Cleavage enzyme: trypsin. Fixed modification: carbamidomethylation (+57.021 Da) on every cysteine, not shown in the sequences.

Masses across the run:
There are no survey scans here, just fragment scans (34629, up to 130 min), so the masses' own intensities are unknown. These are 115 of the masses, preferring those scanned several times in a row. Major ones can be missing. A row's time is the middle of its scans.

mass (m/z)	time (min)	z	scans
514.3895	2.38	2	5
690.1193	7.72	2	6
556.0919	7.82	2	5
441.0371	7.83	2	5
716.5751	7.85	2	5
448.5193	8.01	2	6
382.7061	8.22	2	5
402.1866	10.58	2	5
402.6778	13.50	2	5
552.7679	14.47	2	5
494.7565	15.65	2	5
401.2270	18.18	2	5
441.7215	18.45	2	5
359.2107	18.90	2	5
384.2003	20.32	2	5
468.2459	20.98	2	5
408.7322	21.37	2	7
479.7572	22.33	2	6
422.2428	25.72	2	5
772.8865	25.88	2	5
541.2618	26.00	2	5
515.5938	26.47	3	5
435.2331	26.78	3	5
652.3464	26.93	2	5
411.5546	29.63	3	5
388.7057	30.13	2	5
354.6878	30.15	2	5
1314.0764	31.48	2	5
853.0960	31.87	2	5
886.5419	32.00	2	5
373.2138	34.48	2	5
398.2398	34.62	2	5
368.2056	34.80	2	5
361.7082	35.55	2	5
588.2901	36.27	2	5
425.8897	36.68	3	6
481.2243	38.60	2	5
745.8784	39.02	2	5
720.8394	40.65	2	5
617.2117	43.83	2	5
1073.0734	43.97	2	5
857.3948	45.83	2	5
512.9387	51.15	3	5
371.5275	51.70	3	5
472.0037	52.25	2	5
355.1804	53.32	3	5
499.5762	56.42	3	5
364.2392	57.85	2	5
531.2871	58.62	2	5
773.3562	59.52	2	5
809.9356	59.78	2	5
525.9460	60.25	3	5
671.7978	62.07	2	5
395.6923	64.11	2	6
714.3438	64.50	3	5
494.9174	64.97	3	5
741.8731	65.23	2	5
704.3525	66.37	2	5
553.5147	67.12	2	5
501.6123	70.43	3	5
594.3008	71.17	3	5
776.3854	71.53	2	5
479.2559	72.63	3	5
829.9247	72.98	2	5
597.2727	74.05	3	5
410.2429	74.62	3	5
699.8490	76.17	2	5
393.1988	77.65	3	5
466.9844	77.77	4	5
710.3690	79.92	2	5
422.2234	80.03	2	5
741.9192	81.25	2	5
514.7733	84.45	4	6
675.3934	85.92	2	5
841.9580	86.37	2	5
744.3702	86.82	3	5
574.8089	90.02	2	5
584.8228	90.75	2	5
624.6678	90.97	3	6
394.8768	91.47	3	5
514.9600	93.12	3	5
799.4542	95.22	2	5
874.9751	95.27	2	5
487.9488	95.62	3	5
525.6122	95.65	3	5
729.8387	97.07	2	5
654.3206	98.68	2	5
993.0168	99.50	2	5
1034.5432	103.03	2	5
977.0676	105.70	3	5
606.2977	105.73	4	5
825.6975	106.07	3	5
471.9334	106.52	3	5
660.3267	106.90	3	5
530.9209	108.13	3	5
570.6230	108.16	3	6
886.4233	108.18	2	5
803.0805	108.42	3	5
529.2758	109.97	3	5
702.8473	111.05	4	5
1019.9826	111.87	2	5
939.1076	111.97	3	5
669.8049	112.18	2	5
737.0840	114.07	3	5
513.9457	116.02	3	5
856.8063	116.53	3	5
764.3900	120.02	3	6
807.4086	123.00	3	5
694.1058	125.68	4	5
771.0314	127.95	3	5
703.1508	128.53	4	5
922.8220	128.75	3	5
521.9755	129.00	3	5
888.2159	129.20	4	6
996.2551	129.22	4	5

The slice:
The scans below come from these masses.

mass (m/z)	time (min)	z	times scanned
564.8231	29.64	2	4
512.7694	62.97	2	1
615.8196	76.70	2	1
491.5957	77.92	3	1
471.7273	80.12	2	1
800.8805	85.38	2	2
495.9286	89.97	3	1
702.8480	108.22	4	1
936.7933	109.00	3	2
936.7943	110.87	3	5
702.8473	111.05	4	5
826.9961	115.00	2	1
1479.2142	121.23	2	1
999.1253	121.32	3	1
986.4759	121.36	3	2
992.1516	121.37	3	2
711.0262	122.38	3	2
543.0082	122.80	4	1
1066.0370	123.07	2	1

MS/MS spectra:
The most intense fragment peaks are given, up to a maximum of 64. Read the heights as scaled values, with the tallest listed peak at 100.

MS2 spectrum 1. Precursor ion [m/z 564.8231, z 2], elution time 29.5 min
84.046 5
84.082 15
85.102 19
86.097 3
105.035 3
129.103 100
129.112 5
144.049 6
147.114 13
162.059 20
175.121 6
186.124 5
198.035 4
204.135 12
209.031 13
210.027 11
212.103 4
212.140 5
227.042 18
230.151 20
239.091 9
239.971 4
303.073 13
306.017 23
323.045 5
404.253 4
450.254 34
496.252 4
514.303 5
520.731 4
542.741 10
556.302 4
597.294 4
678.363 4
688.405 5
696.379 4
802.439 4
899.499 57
Proposed sequence: TKPNANVTVGK, very high
What each peak is: 129.103 y1-H2O; 899.499 y9; 450.254 y9^2; 230.151 b2; 84.082 Imm-K-NH3; 147.114 y1; 204.135 y2; 212.140 b2-H2O; 514.303 y10^2; 688.405 y7; 186.124 y2-H2O; 802.439 y8; 496.252 PNANV internal; 404.253 y4

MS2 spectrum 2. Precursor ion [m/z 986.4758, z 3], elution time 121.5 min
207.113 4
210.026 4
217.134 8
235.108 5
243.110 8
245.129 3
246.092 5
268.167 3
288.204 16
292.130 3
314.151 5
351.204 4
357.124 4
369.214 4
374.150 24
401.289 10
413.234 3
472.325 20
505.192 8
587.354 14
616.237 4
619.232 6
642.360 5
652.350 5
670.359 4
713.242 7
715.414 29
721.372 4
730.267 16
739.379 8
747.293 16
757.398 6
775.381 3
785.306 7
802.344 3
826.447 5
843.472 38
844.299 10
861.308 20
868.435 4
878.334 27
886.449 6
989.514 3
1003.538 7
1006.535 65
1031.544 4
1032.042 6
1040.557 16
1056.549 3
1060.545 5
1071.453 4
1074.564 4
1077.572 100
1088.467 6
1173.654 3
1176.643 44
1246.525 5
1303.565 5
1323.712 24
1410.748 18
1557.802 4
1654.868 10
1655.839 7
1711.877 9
Proposed sequence: MNQMNQMPLGTGPFSFVAYQQDAIIR, very high
What each peak is: 1077.572 y9; 1006.535 y8; 1176.643 y10; 843.472 y7; 715.414 y6; 878.334 b7; 1323.712 y11; 374.150 b3; 861.308 b7-NH3; 472.325 y4; 1410.748 y12; 747.293 b6; 730.267 b6-NH3; 1040.557 y19^2; 288.204 y2; 587.354 y5; 401.289 y3; 1654.868 y14; 1711.877 y15; 505.192 b4; 243.110 NQ internal; 217.134 PF-CO internal; 1088.467 b9; 1032.042 y19-NH3^2; 619.232 b5; 246.092 b2; 1060.545 y9-NH3; 235.108 FS internal; 1303.565 b12; 826.447 y7-NH3; 357.124 b3-NH3; 207.113 FS-CO internal; 1557.802 y13; 1031.544 y19-H2O^2; 1071.453 b9-NH3; 369.214 PLGT internal; 268.167 PLG internal; 245.129 PF internal; 989.514 y8-NH3; 413.234 y7-H2O^2; 292.130 YQ internal

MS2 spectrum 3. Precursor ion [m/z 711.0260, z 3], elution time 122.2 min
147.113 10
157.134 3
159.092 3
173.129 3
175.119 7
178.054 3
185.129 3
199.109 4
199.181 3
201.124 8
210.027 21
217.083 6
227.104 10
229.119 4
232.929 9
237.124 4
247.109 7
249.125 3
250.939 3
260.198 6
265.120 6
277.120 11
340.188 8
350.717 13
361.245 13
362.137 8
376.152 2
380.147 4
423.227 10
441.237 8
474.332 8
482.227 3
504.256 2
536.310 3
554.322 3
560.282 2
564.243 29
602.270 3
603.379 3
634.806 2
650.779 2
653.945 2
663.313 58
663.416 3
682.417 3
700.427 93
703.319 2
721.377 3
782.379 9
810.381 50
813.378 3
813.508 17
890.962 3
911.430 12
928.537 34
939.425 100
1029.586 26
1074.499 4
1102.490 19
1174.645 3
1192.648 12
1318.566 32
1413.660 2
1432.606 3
Proposed sequence: RYEDVFEYTDLPEITLK, very high
What each peak is: 939.425 b7; 700.427 y6; 663.313 b5; 810.381 b6; 928.537 y8; 1318.566 b10; 564.243 b4; 1029.586 y9; 1102.490 b8; 813.508 y7; 361.245 y3; 350.717 y6^2; 911.430 a7; 1192.648 y10; 277.120 FE internal; 227.104 PE internal; 147.113 y1; 201.124 DL-CO internal; 362.137 YTD-H2O internal; 340.188 LPE internal; 441.237 PEIT internal; 474.332 y4; 247.109 YT-H2O internal; 217.083 TD internal; 260.198 y2; 265.120 YT internal; 380.147 YTD internal; 229.119 DL internal; 199.109 PE-CO internal; 1074.499 a8; 237.124 YT-CO internal; 603.379 y5; 554.322 PEITL internal; 1174.645 y10-H2O; 682.417 y6-H2O; 602.270 b9^2; 249.125 FE-CO internal; 650.779 b10-H2O^2

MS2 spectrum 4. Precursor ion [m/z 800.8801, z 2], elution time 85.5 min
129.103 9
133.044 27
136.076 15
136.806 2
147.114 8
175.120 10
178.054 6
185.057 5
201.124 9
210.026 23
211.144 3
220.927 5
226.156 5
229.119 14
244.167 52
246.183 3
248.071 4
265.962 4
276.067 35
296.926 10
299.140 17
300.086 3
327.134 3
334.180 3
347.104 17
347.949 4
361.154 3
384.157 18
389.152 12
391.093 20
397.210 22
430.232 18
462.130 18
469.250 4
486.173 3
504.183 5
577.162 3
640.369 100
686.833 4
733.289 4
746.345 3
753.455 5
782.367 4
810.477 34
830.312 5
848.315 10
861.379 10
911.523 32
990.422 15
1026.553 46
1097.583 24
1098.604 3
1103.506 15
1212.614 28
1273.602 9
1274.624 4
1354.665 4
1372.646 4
Proposed sequence: LDCDADTGLPLGEPK, very high
What each peak is: 640.369 y6; 244.167 y2; 1026.553 y10; 276.067 DC internal; 810.477 y8; 911.523 y9; 1212.614 y12; 133.044 Imm-C(cam); 1097.583 y11; 397.210 PLGE internal; 391.093 DCD internal; 430.232 y4; 462.130 DCDA internal; 347.104 CDA internal; 229.119 b2; 389.152 b3; 848.315 b8; 129.103 y1-H2O; 201.124 a2; 147.114 y1; 504.183 b4; 226.156 y2-H2O; 753.455 y7; 830.312 b8-H2O; 248.071 DC-CO internal; 1372.646 y13; 686.833 y13^2; 486.173 b4-H2O; 361.154 a3; 211.144 LP internal

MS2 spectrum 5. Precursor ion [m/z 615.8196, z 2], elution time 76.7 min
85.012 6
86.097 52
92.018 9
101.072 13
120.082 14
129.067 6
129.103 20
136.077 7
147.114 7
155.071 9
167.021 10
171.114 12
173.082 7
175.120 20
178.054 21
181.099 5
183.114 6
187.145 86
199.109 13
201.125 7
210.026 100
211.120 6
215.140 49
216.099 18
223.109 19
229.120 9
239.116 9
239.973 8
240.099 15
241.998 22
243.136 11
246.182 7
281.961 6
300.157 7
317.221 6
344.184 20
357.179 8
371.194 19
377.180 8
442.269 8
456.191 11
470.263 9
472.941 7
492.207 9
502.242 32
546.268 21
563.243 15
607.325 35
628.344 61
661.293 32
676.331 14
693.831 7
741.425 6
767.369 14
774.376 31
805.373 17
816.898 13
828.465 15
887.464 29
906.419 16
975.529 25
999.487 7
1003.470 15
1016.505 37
Proposed sequence: TLELLDNGAER, very high
What each peak is: 187.145 a2; 86.097 Imm-L/I; 215.140 b2; 1016.505 y9; 661.293 y6; 774.376 y7; 887.464 y8; 546.268 y5; 175.120 y1; 344.184 b3; 999.487 y9-NH3
Likely interfering peptide: LDPTELADSDR, 2+, precursor 616.30. Ions: 229.120 b2; 377.180 y3; 492.207 y4; 563.243 y5; 676.331 y6; 805.373 y7; 906.419 y8; 1003.470 y9

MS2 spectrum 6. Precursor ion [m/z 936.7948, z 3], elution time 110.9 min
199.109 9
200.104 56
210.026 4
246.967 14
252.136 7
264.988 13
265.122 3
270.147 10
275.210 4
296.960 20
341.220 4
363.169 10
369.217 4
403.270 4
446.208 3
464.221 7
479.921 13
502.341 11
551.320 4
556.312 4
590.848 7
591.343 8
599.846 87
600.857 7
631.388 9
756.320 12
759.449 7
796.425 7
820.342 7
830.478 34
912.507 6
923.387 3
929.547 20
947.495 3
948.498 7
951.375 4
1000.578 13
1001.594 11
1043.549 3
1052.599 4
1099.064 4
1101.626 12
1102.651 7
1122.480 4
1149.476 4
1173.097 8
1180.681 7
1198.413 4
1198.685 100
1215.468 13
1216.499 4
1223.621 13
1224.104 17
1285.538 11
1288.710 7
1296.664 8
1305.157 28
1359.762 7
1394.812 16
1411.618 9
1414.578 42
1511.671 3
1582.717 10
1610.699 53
Proposed sequence: AQYTMQFDHYEPVPTAVAQEVQKK, very high
What each peak is: 1198.685 y11; 599.846 y11^2; 200.104 b2; 1610.699 b13; 1414.578 b11; 830.478 y7; 1305.157 y22^2; 929.547 y8; 1394.812 y13; 1000.578 y9; 1223.621 y21^2; 756.320 b12^2; 1101.626 y10; 1285.538 b10; 502.341 y4; 363.169 b3; 1582.717 a13; 270.147 PTA internal; 199.109 PT internal; 631.388 y5; 1173.097 y20^2; 591.343 y11-NH3^2; 759.449 y6; 1180.681 y11-H2O; 252.136 PTA-H2O internal; 464.221 b4; 590.848 y11-H2O^2; 912.507 y8-NH3; 551.320 y10^2; 403.270 y3; 275.210 y2; 369.217 VPTA internal; 1099.064 y19-NH3^2; 1122.480 b9; 446.208 b4-H2O; 1043.549 y18^2; 265.122 YT internal

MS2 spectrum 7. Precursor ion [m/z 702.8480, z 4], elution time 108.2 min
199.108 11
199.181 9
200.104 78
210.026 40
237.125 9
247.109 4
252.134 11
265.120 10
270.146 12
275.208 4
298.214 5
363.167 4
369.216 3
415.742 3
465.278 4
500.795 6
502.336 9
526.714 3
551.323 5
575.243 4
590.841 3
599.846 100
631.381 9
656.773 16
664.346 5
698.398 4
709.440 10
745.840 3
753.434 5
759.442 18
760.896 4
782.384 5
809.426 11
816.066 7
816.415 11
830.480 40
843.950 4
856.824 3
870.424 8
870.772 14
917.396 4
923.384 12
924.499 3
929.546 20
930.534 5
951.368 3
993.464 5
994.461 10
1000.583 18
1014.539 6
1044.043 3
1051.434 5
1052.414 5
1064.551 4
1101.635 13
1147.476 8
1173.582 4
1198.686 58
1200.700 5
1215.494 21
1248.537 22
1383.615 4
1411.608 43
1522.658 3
Same neutral mass as scan 6, at another charge, but 3 min earlier. Shared peaks include scan 6's y6, y7, y8, y9, y10, y10^2, y11 and y11^2.
Proposed sequence: AQYTMQFDHYEPVPTAVAQEVQKK, very high
What each peak is: 599.846 y11^2; 200.104 b2; 1198.686 y11; 830.480 y7; 929.546 y8; 1000.583 y9; 759.442 y6; 1101.635 y10; 270.146 PTA internal; 199.108 PT internal; 252.134 PTA-H2O internal; 265.120 YT internal; 631.381 y5; 502.336 y4; 237.125 YT-CO internal; 870.424 y22^3; 816.066 y21^3; 500.795 y9^2; 782.384 y20^3; 753.434 y14-H2O^2; 551.323 y10^2; 275.208 y2; 465.278 y8^2; 363.167 b3; 247.109 YT-H2O internal; 843.950 y15^2; 369.216 VPTA internal; 415.742 y7^2; 590.841 y11-H2O^2

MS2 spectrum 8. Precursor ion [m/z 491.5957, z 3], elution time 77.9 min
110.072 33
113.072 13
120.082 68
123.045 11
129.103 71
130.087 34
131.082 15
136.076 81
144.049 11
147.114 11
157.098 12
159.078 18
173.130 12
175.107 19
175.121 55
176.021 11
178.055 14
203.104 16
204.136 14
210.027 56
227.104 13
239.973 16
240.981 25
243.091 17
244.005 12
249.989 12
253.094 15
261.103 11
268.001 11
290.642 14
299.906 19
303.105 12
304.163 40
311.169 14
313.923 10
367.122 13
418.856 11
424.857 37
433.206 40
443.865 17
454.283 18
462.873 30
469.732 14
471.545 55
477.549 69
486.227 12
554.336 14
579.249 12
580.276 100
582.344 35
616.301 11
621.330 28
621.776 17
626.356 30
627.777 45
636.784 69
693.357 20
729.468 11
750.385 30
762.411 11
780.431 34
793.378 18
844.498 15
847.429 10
Proposed sequence: GTLKPEPGLFEER, very high
What each peak is: 580.276 y4; 120.082 Imm-F; 175.121 y1; 304.163 y2; 433.206 y3; 780.431 b8; 750.385 y6; 626.356 b6; 693.357 y5; 159.078 b2; 131.082 a2; 290.642 y4^2; 762.411 b8-H2O; 847.429 y7

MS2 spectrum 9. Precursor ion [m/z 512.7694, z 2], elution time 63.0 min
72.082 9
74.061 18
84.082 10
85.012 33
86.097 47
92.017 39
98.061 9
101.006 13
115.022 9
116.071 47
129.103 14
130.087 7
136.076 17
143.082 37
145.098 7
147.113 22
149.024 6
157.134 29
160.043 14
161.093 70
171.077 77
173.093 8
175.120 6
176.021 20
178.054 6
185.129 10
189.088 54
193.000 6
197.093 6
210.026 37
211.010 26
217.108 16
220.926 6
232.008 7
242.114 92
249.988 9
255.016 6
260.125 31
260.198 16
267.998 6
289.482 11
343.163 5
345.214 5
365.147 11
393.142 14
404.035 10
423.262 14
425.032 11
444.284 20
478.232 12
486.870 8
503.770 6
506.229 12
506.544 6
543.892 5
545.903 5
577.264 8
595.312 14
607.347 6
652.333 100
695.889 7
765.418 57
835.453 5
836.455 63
Proposed sequence: STALGGDYLK, very high
What each peak is: 652.333 y6; 242.114 b3-H2O; 171.077 b2-H2O; 161.093 a2; 836.455 y8; 765.418 y7; 189.088 b2; 86.097 Imm-L/I; 260.125 b3; 157.134 AL-CO internal; 147.113 y1; 74.061 Imm-T; 136.076 Imm-Y; 260.198 y2; 393.142 GGDY internal; 129.103 y1-H2O; 595.312 y5; 423.262 y3; 185.129 AL internal; 84.082 Imm-K-NH3; 173.093 TA internal; 145.098 TA-CO internal; 130.087 y1-NH3; 503.770 prec-H2O^2; 343.163 LGGD internal

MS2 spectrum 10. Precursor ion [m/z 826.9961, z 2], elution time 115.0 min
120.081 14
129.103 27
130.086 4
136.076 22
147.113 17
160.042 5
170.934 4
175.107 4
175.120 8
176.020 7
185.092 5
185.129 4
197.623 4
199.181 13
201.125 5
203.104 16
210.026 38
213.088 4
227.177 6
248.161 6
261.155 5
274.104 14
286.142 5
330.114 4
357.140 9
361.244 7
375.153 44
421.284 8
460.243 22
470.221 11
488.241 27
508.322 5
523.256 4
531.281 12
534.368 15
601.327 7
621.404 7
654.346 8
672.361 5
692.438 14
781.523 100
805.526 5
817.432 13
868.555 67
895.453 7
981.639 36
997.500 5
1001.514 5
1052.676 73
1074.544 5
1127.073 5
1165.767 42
Proposed sequence: TTGDIIALSPPLIITK, very high
What each peak is: 781.523 y7; 1052.676 y10; 868.555 y8; 375.153 b4; 1165.767 y11; 981.639 y9; 129.103 y1-H2O; 488.241 b5; 460.243 a5; 147.113 y1; 203.104 b2; 534.368 PPLII internal; 274.104 TGD internal; 199.181 II-CO internal; 357.140 b4-H2O; 654.346 b7-H2O; 421.284 PPLI internal; 601.327 b6; 361.244 y3; 227.177 II internal; 248.161 y2; 286.142 GDI internal; 672.361 b7; 201.125 LS internal; 185.092 b2-H2O; 175.107 a2; 130.086 y1-NH3; 185.129 IA internal

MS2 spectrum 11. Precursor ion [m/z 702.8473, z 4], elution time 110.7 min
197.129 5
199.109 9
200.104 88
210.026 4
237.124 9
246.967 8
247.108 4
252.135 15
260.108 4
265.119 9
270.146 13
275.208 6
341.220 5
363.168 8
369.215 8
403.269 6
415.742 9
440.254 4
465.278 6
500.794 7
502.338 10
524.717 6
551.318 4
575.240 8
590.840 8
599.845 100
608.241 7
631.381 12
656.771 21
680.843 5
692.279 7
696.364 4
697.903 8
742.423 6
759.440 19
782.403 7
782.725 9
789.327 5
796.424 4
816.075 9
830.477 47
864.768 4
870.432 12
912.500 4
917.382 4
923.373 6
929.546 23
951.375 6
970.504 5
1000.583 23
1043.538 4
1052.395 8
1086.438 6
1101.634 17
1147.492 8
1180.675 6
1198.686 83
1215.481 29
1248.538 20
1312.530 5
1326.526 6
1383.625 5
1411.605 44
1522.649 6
The same neutral mass as scan 6, at another charge and at about the same time. Shared peaks include that scan's y7, y8, y9, y10, y10^2, y11, y11^2 and y18^2.
Proposed sequence: AQYTMQFDHYEPVPTAVAQEVQKK, very high
What each peak is: 599.845 y11^2; 200.104 b2; 1198.686 y11; 830.477 y7; 929.546 y8; 1000.583 y9; 759.440 y6; 1101.634 y10; 252.135 PTA-H2O internal; 270.146 PTA internal; 631.381 y5; 870.432 y22^3; 502.338 y4; 199.109 PT internal; 265.119 YT internal; 415.742 y7^2; 816.075 y21^3; 237.124 YT-CO internal; 363.168 b3; 697.903 y13^2; 590.840 y11-H2O^2; 369.215 VPTA internal; 500.794 y9^2; 465.278 y8^2; 403.269 y3; 275.208 y2; 1180.675 y11-H2O; 197.129 PV internal; 247.108 YT-H2O internal; 1043.538 y18^2; 551.318 y10^2; 260.108 MQ internal; 440.254 PTAVA internal

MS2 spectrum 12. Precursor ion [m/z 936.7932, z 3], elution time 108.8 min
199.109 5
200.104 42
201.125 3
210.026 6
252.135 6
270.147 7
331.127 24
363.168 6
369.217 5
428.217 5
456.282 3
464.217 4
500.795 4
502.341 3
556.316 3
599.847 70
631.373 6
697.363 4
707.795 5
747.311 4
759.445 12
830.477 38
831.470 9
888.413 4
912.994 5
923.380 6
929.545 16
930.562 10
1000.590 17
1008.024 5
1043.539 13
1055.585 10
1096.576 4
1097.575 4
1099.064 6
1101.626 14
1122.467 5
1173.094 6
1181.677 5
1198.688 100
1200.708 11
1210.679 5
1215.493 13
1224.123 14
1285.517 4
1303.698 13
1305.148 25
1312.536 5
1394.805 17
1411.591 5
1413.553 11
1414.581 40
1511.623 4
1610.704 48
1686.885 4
The same neutral mass as scan 11, in a different charge state, but 2 min earlier. Shared peaks include that scan's y7, y8, y9, y9^2, y10, y11, y11^2 and y18^2.
Proposed sequence: AQYTMQFDHYEPVPTAVAQEVQKK, very high
What each peak is: 1198.688 y11; 599.847 y11^2; 1610.704 b13; 200.104 b2; 1414.581 b11; 830.477 y7; 1305.148 y22^2; 1000.590 y9; 1394.805 y13; 929.545 y8; 1101.626 y10; 1043.539 y18^2; 759.445 y6; 270.147 PTA internal; 1173.094 y20^2; 631.373 y5; 363.168 b3; 252.135 PTA-H2O internal; 1099.064 y19-NH3^2; 1122.467 b9; 428.217 VAQE internal; 707.795 b11^2; 199.109 PT internal; 369.217 VPTA internal; 1511.623 b12; 464.217 b4; 747.311 b12-H2O^2; 500.795 y9^2; 502.341 y4

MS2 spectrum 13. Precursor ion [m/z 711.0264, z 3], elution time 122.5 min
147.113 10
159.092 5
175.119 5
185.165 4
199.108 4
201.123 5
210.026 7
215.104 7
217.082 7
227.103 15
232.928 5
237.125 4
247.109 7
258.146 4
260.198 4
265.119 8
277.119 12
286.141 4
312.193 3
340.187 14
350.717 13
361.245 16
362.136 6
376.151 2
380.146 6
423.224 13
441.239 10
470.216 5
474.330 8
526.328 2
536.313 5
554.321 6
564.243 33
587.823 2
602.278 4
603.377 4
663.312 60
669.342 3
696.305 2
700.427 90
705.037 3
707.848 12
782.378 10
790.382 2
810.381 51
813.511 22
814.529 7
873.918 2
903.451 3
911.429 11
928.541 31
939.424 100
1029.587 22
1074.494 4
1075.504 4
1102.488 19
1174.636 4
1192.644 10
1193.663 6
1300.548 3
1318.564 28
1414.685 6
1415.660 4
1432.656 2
The same precursor as scan 3 and at about the same time. Recurring here: scan 3's y4, y5, y6, y6^2, y7, y8, y9 and y10.
Proposed sequence: RYEDVFEYTDLPEITLK, very high
What each peak is: 939.424 b7; 700.427 y6; 663.312 b5; 810.381 b6; 564.243 b4; 928.541 y8; 1318.564 b10; 813.511 y7; 1029.587 y9; 1102.488 b8; 361.245 y3; 227.103 PE internal; 340.187 LPE internal; 350.717 y6^2; 277.119 FE internal; 911.429 a7; 1192.644 y10; 147.113 y1; 441.239 PEIT internal; 265.119 YT internal; 474.330 y4; 217.082 TD internal; 215.104 DV internal; 247.109 YT-H2O internal; 380.146 YTD internal; 554.321 PEITL internal; 362.136 YTD-H2O internal; 470.216 b7^2; 602.278 b9^2; 199.108 PE-CO internal; 260.198 y2; 603.377 y5; 1174.636 y10-H2O; 1075.504 a8 iso1; 237.125 YT-CO internal; 1074.494 a8; 1300.548 b10-H2O; 587.823 y10-H2O^2

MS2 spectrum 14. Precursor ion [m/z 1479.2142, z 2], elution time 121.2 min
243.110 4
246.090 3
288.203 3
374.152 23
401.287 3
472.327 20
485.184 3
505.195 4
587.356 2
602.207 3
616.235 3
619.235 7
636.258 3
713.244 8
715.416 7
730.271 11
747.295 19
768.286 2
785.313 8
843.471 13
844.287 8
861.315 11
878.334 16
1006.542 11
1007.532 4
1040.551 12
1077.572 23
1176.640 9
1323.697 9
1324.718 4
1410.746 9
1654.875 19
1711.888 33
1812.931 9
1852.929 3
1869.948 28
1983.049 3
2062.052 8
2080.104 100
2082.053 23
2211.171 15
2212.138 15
Same neutral mass as scan 2, at another charge and at about the same time. Shared peaks include scan 2's y8, y9, y10, y11, y12, y14, y15 and y19^2.
Proposed sequence: MNQMNQMPLGTGPFSFVAYQQDAIIR, very high
What each peak is: 2080.104 y19; 1711.888 y15; 1869.948 y17; 1077.572 y9; 374.152 b3; 472.327 y4; 747.295 b6; 1654.875 y14; 878.334 b7; 843.471 y7; 1040.551 y19^2; 861.315 b7-NH3; 730.271 b6-NH3; 1006.542 y8; 1410.746 y12; 1812.931 y16; 1176.640 y10; 1323.697 y11; 2062.052 y19-H2O; 619.235 b5; 715.416 y6; 505.195 b4; 243.110 NQ internal; 401.287 y3; 288.203 y2; 1852.929 y17-NH3; 1983.049 y18; 602.207 b5-NH3; 246.090 b2; 587.356 y5

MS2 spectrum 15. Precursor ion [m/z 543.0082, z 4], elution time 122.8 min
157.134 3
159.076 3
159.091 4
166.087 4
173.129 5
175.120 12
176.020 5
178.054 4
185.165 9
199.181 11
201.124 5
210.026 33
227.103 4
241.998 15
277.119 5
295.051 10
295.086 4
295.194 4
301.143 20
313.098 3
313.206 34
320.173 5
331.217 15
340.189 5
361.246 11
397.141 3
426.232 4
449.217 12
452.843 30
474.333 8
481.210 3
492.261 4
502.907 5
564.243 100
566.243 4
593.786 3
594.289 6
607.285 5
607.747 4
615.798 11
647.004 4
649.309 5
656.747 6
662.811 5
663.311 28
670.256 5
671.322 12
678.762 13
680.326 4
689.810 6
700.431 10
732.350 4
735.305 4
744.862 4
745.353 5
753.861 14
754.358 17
Compared with scan 13, this peptide measures about 37.95 Da heavier. The peaks in common include that scan's b4, b5, y3, y4 and y6.
Proposed sequence: RYEDVFEYTDLPEITLK, carrying a calcium ion in place of two protons (+37.947 Da) at an undetermined site, high
What each peak is: 564.243 b4; 663.311 b5; 754.358 y12^2 iso1; 753.861 y12^2; 678.762 b10^2; 449.217 b3; 671.322 y11-H2O^2; 615.798 y10^2; 361.246 y3; 700.431 y6; 474.333 y4; 745.353 y12-NH3^2; 277.119 FE internal; 670.256 b10-NH3^2; 607.285 y10-NH3^2; 320.173 b2; 340.189 LPE internal; 735.305 b11^2; 744.862 y12-H2O^2; 680.326 y11^2; 227.103 PE internal

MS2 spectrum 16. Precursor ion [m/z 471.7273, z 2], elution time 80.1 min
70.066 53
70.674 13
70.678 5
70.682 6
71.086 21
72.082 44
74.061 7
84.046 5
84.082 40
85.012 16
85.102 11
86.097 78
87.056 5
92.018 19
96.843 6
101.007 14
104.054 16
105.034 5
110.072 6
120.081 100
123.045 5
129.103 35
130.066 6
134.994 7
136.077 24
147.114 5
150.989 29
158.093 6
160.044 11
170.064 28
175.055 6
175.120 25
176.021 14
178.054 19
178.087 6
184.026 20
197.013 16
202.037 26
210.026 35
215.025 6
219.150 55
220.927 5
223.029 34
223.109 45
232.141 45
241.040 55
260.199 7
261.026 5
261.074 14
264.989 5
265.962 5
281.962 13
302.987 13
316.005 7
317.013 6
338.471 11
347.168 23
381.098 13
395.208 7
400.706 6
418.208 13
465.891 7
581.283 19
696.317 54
Proposed sequence: FVDWYGR, high
What each peak is: 120.081 Imm-F; 219.150 a2; 696.317 y5; 232.141 y2; 72.082 Imm-V; 175.120 y1; 136.077 Imm-Y; 581.283 y4; 395.208 y3; 158.093 y1-NH3

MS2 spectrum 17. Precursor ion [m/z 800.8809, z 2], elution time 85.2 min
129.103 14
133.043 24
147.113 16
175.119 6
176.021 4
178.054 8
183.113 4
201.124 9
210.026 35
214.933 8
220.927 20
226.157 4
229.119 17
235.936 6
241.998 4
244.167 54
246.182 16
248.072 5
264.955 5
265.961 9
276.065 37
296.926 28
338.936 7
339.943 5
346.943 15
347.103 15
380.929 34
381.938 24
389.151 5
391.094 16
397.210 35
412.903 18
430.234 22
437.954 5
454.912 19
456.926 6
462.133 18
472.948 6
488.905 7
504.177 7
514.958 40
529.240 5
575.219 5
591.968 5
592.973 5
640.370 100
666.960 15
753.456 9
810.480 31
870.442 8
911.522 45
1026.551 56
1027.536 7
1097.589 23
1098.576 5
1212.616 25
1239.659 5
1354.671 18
The same precursor as scan 4 and at about the same time. The peaks in common include that scan's y4, y6, y7, y8, y9, y10, y11 and y12.
Proposed sequence: LDCDADTGLPLGEPK, very high
What each peak is: 640.370 y6; 1026.551 y10; 244.167 y2; 911.522 y9; 276.065 DC internal; 397.210 PLGE internal; 810.480 y8; 1212.616 y12; 133.043 Imm-C(cam); 1097.589 y11; 430.234 y4; 462.133 DCDA internal; 229.119 b2; 391.094 DCD internal; 147.113 y1; 347.103 CDA internal; 129.103 y1-H2O; 201.124 a2; 753.456 y7; 504.177 b4; 389.151 b3; 575.219 b5; 248.072 DC-CO internal; 226.157 y2-H2O

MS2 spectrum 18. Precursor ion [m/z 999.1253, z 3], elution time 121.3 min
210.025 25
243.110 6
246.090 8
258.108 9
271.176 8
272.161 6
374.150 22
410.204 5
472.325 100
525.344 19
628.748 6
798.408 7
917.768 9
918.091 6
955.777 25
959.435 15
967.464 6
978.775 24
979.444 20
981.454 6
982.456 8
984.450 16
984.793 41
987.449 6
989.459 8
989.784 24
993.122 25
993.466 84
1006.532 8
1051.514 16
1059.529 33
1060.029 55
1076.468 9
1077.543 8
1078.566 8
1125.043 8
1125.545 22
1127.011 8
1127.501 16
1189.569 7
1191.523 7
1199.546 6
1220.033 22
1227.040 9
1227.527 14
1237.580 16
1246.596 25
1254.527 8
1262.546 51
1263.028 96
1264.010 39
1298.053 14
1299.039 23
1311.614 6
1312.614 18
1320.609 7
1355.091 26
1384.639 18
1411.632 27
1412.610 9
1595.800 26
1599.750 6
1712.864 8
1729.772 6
Proposed sequence: not identified

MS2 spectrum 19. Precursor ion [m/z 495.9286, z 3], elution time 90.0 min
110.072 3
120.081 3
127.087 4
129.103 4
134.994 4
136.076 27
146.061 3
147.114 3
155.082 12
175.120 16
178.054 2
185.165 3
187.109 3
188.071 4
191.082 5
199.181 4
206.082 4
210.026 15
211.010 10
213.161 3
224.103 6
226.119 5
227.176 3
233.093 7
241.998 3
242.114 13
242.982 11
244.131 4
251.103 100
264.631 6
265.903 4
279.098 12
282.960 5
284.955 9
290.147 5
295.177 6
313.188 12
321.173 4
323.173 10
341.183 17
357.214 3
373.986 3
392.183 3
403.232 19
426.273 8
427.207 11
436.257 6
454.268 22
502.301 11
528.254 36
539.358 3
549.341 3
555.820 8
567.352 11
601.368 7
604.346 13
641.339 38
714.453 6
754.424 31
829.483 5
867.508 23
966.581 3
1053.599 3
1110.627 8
Proposed sequence: DYPGSVLIITHDR, very high
What each peak is: 251.103 a2; 641.339 y5; 528.254 y4; 754.424 y6; 136.076 Imm-Y; 867.508 y7; 454.268 PGSVL internal; 403.232 y11^3; 341.183 PGSV internal; 175.120 y1; 242.114 PGS internal; 604.346 y11^2; 279.098 b2; 155.082 PG internal; 427.207 y3; 567.352 PGSVLI internal; 555.820 y10^2; 1110.627 y10; 224.103 PGS-H2O internal; 264.631 y4^2; 290.147 y2; 226.119 GSV-H2O internal; 321.173 y5^2; 244.131 GSV internal; 199.181 LI-CO internal; 127.087 PG-CO internal; 357.214 GSVL internal; 966.581 y8; 1053.599 y9; 185.165 VL-CO internal; 110.072 Imm-H; 227.176 LI internal; 187.109 SV internal; 213.161 VL internal

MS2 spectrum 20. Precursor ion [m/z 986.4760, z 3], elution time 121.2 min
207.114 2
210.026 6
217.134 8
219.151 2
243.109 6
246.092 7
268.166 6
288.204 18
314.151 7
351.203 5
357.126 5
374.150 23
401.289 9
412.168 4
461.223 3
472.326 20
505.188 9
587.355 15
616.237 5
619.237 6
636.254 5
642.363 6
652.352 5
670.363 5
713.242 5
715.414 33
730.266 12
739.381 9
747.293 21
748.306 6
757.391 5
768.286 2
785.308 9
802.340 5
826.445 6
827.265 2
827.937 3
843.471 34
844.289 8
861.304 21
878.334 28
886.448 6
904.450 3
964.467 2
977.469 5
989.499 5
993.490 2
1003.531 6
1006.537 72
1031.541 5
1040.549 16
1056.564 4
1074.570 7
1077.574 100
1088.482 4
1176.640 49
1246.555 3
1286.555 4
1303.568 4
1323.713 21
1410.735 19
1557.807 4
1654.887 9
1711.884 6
Same precursor as scan 2 and at about the same time. Recurring here: scan 2's y8, y9, y10, y11, y12, y13, y15 and y19^2.
Proposed sequence: MNQMNQMPLGTGPFSFVAYQQDAIIR, very high
What each peak is: 1077.574 y9; 1006.537 y8; 1176.640 y10; 843.471 y7; 715.414 y6; 878.334 b7; 374.150 b3; 747.293 b6; 1323.713 y11; 861.304 b7-NH3; 472.326 y4; 1410.735 y12; 288.204 y2; 1040.549 y19^2; 587.355 y5; 730.266 b6-NH3; 401.289 y3; 505.188 b4; 246.092 b2; 243.109 NQ internal; 826.445 y7-NH3; 268.166 PLG internal; 1711.884 y15; 619.237 b5; 357.126 b3-NH3; 989.499 y8-NH3; 1031.541 y19-H2O^2; 1088.482 b9; 1557.807 y13; 1303.568 b12; 827.937 y14^2; 1246.555 b11

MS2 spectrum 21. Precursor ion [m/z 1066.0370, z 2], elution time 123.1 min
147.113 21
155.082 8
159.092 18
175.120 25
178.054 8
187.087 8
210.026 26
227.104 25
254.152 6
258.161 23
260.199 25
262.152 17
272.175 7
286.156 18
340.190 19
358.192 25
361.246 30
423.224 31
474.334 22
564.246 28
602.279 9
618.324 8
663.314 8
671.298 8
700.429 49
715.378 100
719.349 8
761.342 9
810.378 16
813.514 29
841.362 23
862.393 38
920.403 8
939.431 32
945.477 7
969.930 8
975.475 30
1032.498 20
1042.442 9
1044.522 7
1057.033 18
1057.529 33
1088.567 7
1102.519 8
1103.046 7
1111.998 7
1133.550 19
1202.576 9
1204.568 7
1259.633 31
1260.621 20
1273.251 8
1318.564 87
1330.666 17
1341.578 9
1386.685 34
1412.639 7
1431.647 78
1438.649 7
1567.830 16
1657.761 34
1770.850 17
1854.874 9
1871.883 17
The same neutral mass as scan 13, in a different charge state. Shared peaks include scan 13's b9^2, b10, y1, y2, y3, y4, y6 and y7.
Proposed sequence: RYEDVFEYTDLPEITLK, very high
What each peak is: 1318.564 b10; 1431.647 b11; 700.429 y6; 1657.761 b13; 1057.529 prec-NH3^2; 939.431 b7; 361.246 y3; 813.514 y7; 564.246 b4; 227.104 PE internal; 260.199 y2; 474.334 y4; 147.113 y1; 340.190 LPE internal; 1057.033 prec-H2O^2; 1770.850 b14; 1871.883 b15; 1567.830 y13; 810.378 b6; 602.279 b9^2; 1854.874 b15-NH3; 663.314 b5

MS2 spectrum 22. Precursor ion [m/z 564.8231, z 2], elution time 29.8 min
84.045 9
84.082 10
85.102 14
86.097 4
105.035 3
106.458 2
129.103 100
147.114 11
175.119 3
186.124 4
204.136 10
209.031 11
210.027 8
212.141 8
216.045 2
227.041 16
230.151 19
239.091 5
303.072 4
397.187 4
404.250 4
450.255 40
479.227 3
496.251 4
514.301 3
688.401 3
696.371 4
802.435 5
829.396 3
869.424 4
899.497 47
Same precursor as scan 1 and at about the same time. Recurring here: that scan's b2, y1, y2, y4, y7, y9, y9^2 and y10^2.
Proposed sequence: TKPNANVTVGK, very high
What each peak is: 129.103 y1-H2O; 899.497 y9; 450.255 y9^2; 230.151 b2; 147.114 y1; 204.136 y2; 84.082 Imm-K-NH3; 212.141 b2-H2O; 404.250 y4; 186.124 y2-H2O; 496.251 PNANV internal; 397.187 PNAN internal; 688.401 y7; 514.301 y10^2

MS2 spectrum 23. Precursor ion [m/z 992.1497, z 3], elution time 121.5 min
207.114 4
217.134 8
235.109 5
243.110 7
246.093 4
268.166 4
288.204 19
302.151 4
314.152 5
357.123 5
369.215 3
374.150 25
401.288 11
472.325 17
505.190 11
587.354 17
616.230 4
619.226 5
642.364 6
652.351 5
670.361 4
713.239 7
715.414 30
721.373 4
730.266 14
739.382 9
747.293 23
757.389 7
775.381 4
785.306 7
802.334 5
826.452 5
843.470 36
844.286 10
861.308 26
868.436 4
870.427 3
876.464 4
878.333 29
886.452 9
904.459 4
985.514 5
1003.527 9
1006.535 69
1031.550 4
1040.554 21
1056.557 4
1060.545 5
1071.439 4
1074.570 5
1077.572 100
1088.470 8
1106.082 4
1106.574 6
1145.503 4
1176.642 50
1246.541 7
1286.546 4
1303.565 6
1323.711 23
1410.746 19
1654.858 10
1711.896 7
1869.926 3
Proposed sequence: MNQMNQMPLGTGP[Oxidation]FSFVAYQQDAIIR picked at isotope +1, high
What each peak is: 1077.572 y9; 1006.535 y8; 1176.642 y10; 843.470 y7; 715.414 y6; 878.333 b7; 861.308 b7-NH3; 374.150 b3; 1323.711 y11; 747.293 b6; 1410.746 y12; 288.204 y2; 472.325 y4; 587.354 y5; 730.266 b6-NH3; 505.190 b4; 401.288 y3; 1088.470 b9; 243.110 NQ internal; 1246.541 b11; 1303.565 b12; 1060.545 y9-NH3; 357.123 b3-NH3; 826.452 y7-NH3; 235.109 FS internal; 1071.439 b9-NH3; 1286.546 b12-NH3; 246.093 b2; 268.166 PLG internal; 207.114 FS-CO internal; 1145.503 b10; 369.215 PLGT internal

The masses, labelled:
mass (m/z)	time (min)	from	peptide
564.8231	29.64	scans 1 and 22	TKPNANVTVGK
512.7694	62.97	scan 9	STALGGDYLK
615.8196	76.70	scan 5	TLELLDNGAER
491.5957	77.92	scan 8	GTLKPEPGLFEER
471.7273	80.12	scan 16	FVDWYGR
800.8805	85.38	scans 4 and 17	LDCDADTGLPLGEPK
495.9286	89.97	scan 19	DYPGSVLIITHDR
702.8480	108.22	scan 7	AQYTMQFDHYEPVPTAVAQEVQKK
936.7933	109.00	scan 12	AQYTMQFDHYEPVPTAVAQEVQKK
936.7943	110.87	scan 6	AQYTMQFDHYEPVPTAVAQEVQKK
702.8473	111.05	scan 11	AQYTMQFDHYEPVPTAVAQEVQKK
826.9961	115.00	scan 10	TTGDIIALSPPLIITK
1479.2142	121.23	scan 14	MNQMNQMPLGTGPFSFVAYQQDAIIR
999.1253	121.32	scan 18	unassigned
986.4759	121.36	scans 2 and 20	MNQMNQMPLGTGPFSFVAYQQDAIIR
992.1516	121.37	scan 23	MNQMNQMPLGTGP[Oxidation]FSFVAYQQDAIIR picked at isotope +1
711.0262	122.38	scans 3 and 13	RYEDVFEYTDLPEITLK
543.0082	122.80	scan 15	RYEDVFEYTDLPEITLK with a calcium ion in place of two protons (+37.947 Da); the site is not settled
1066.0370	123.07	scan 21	RYEDVFEYTDLPEITLK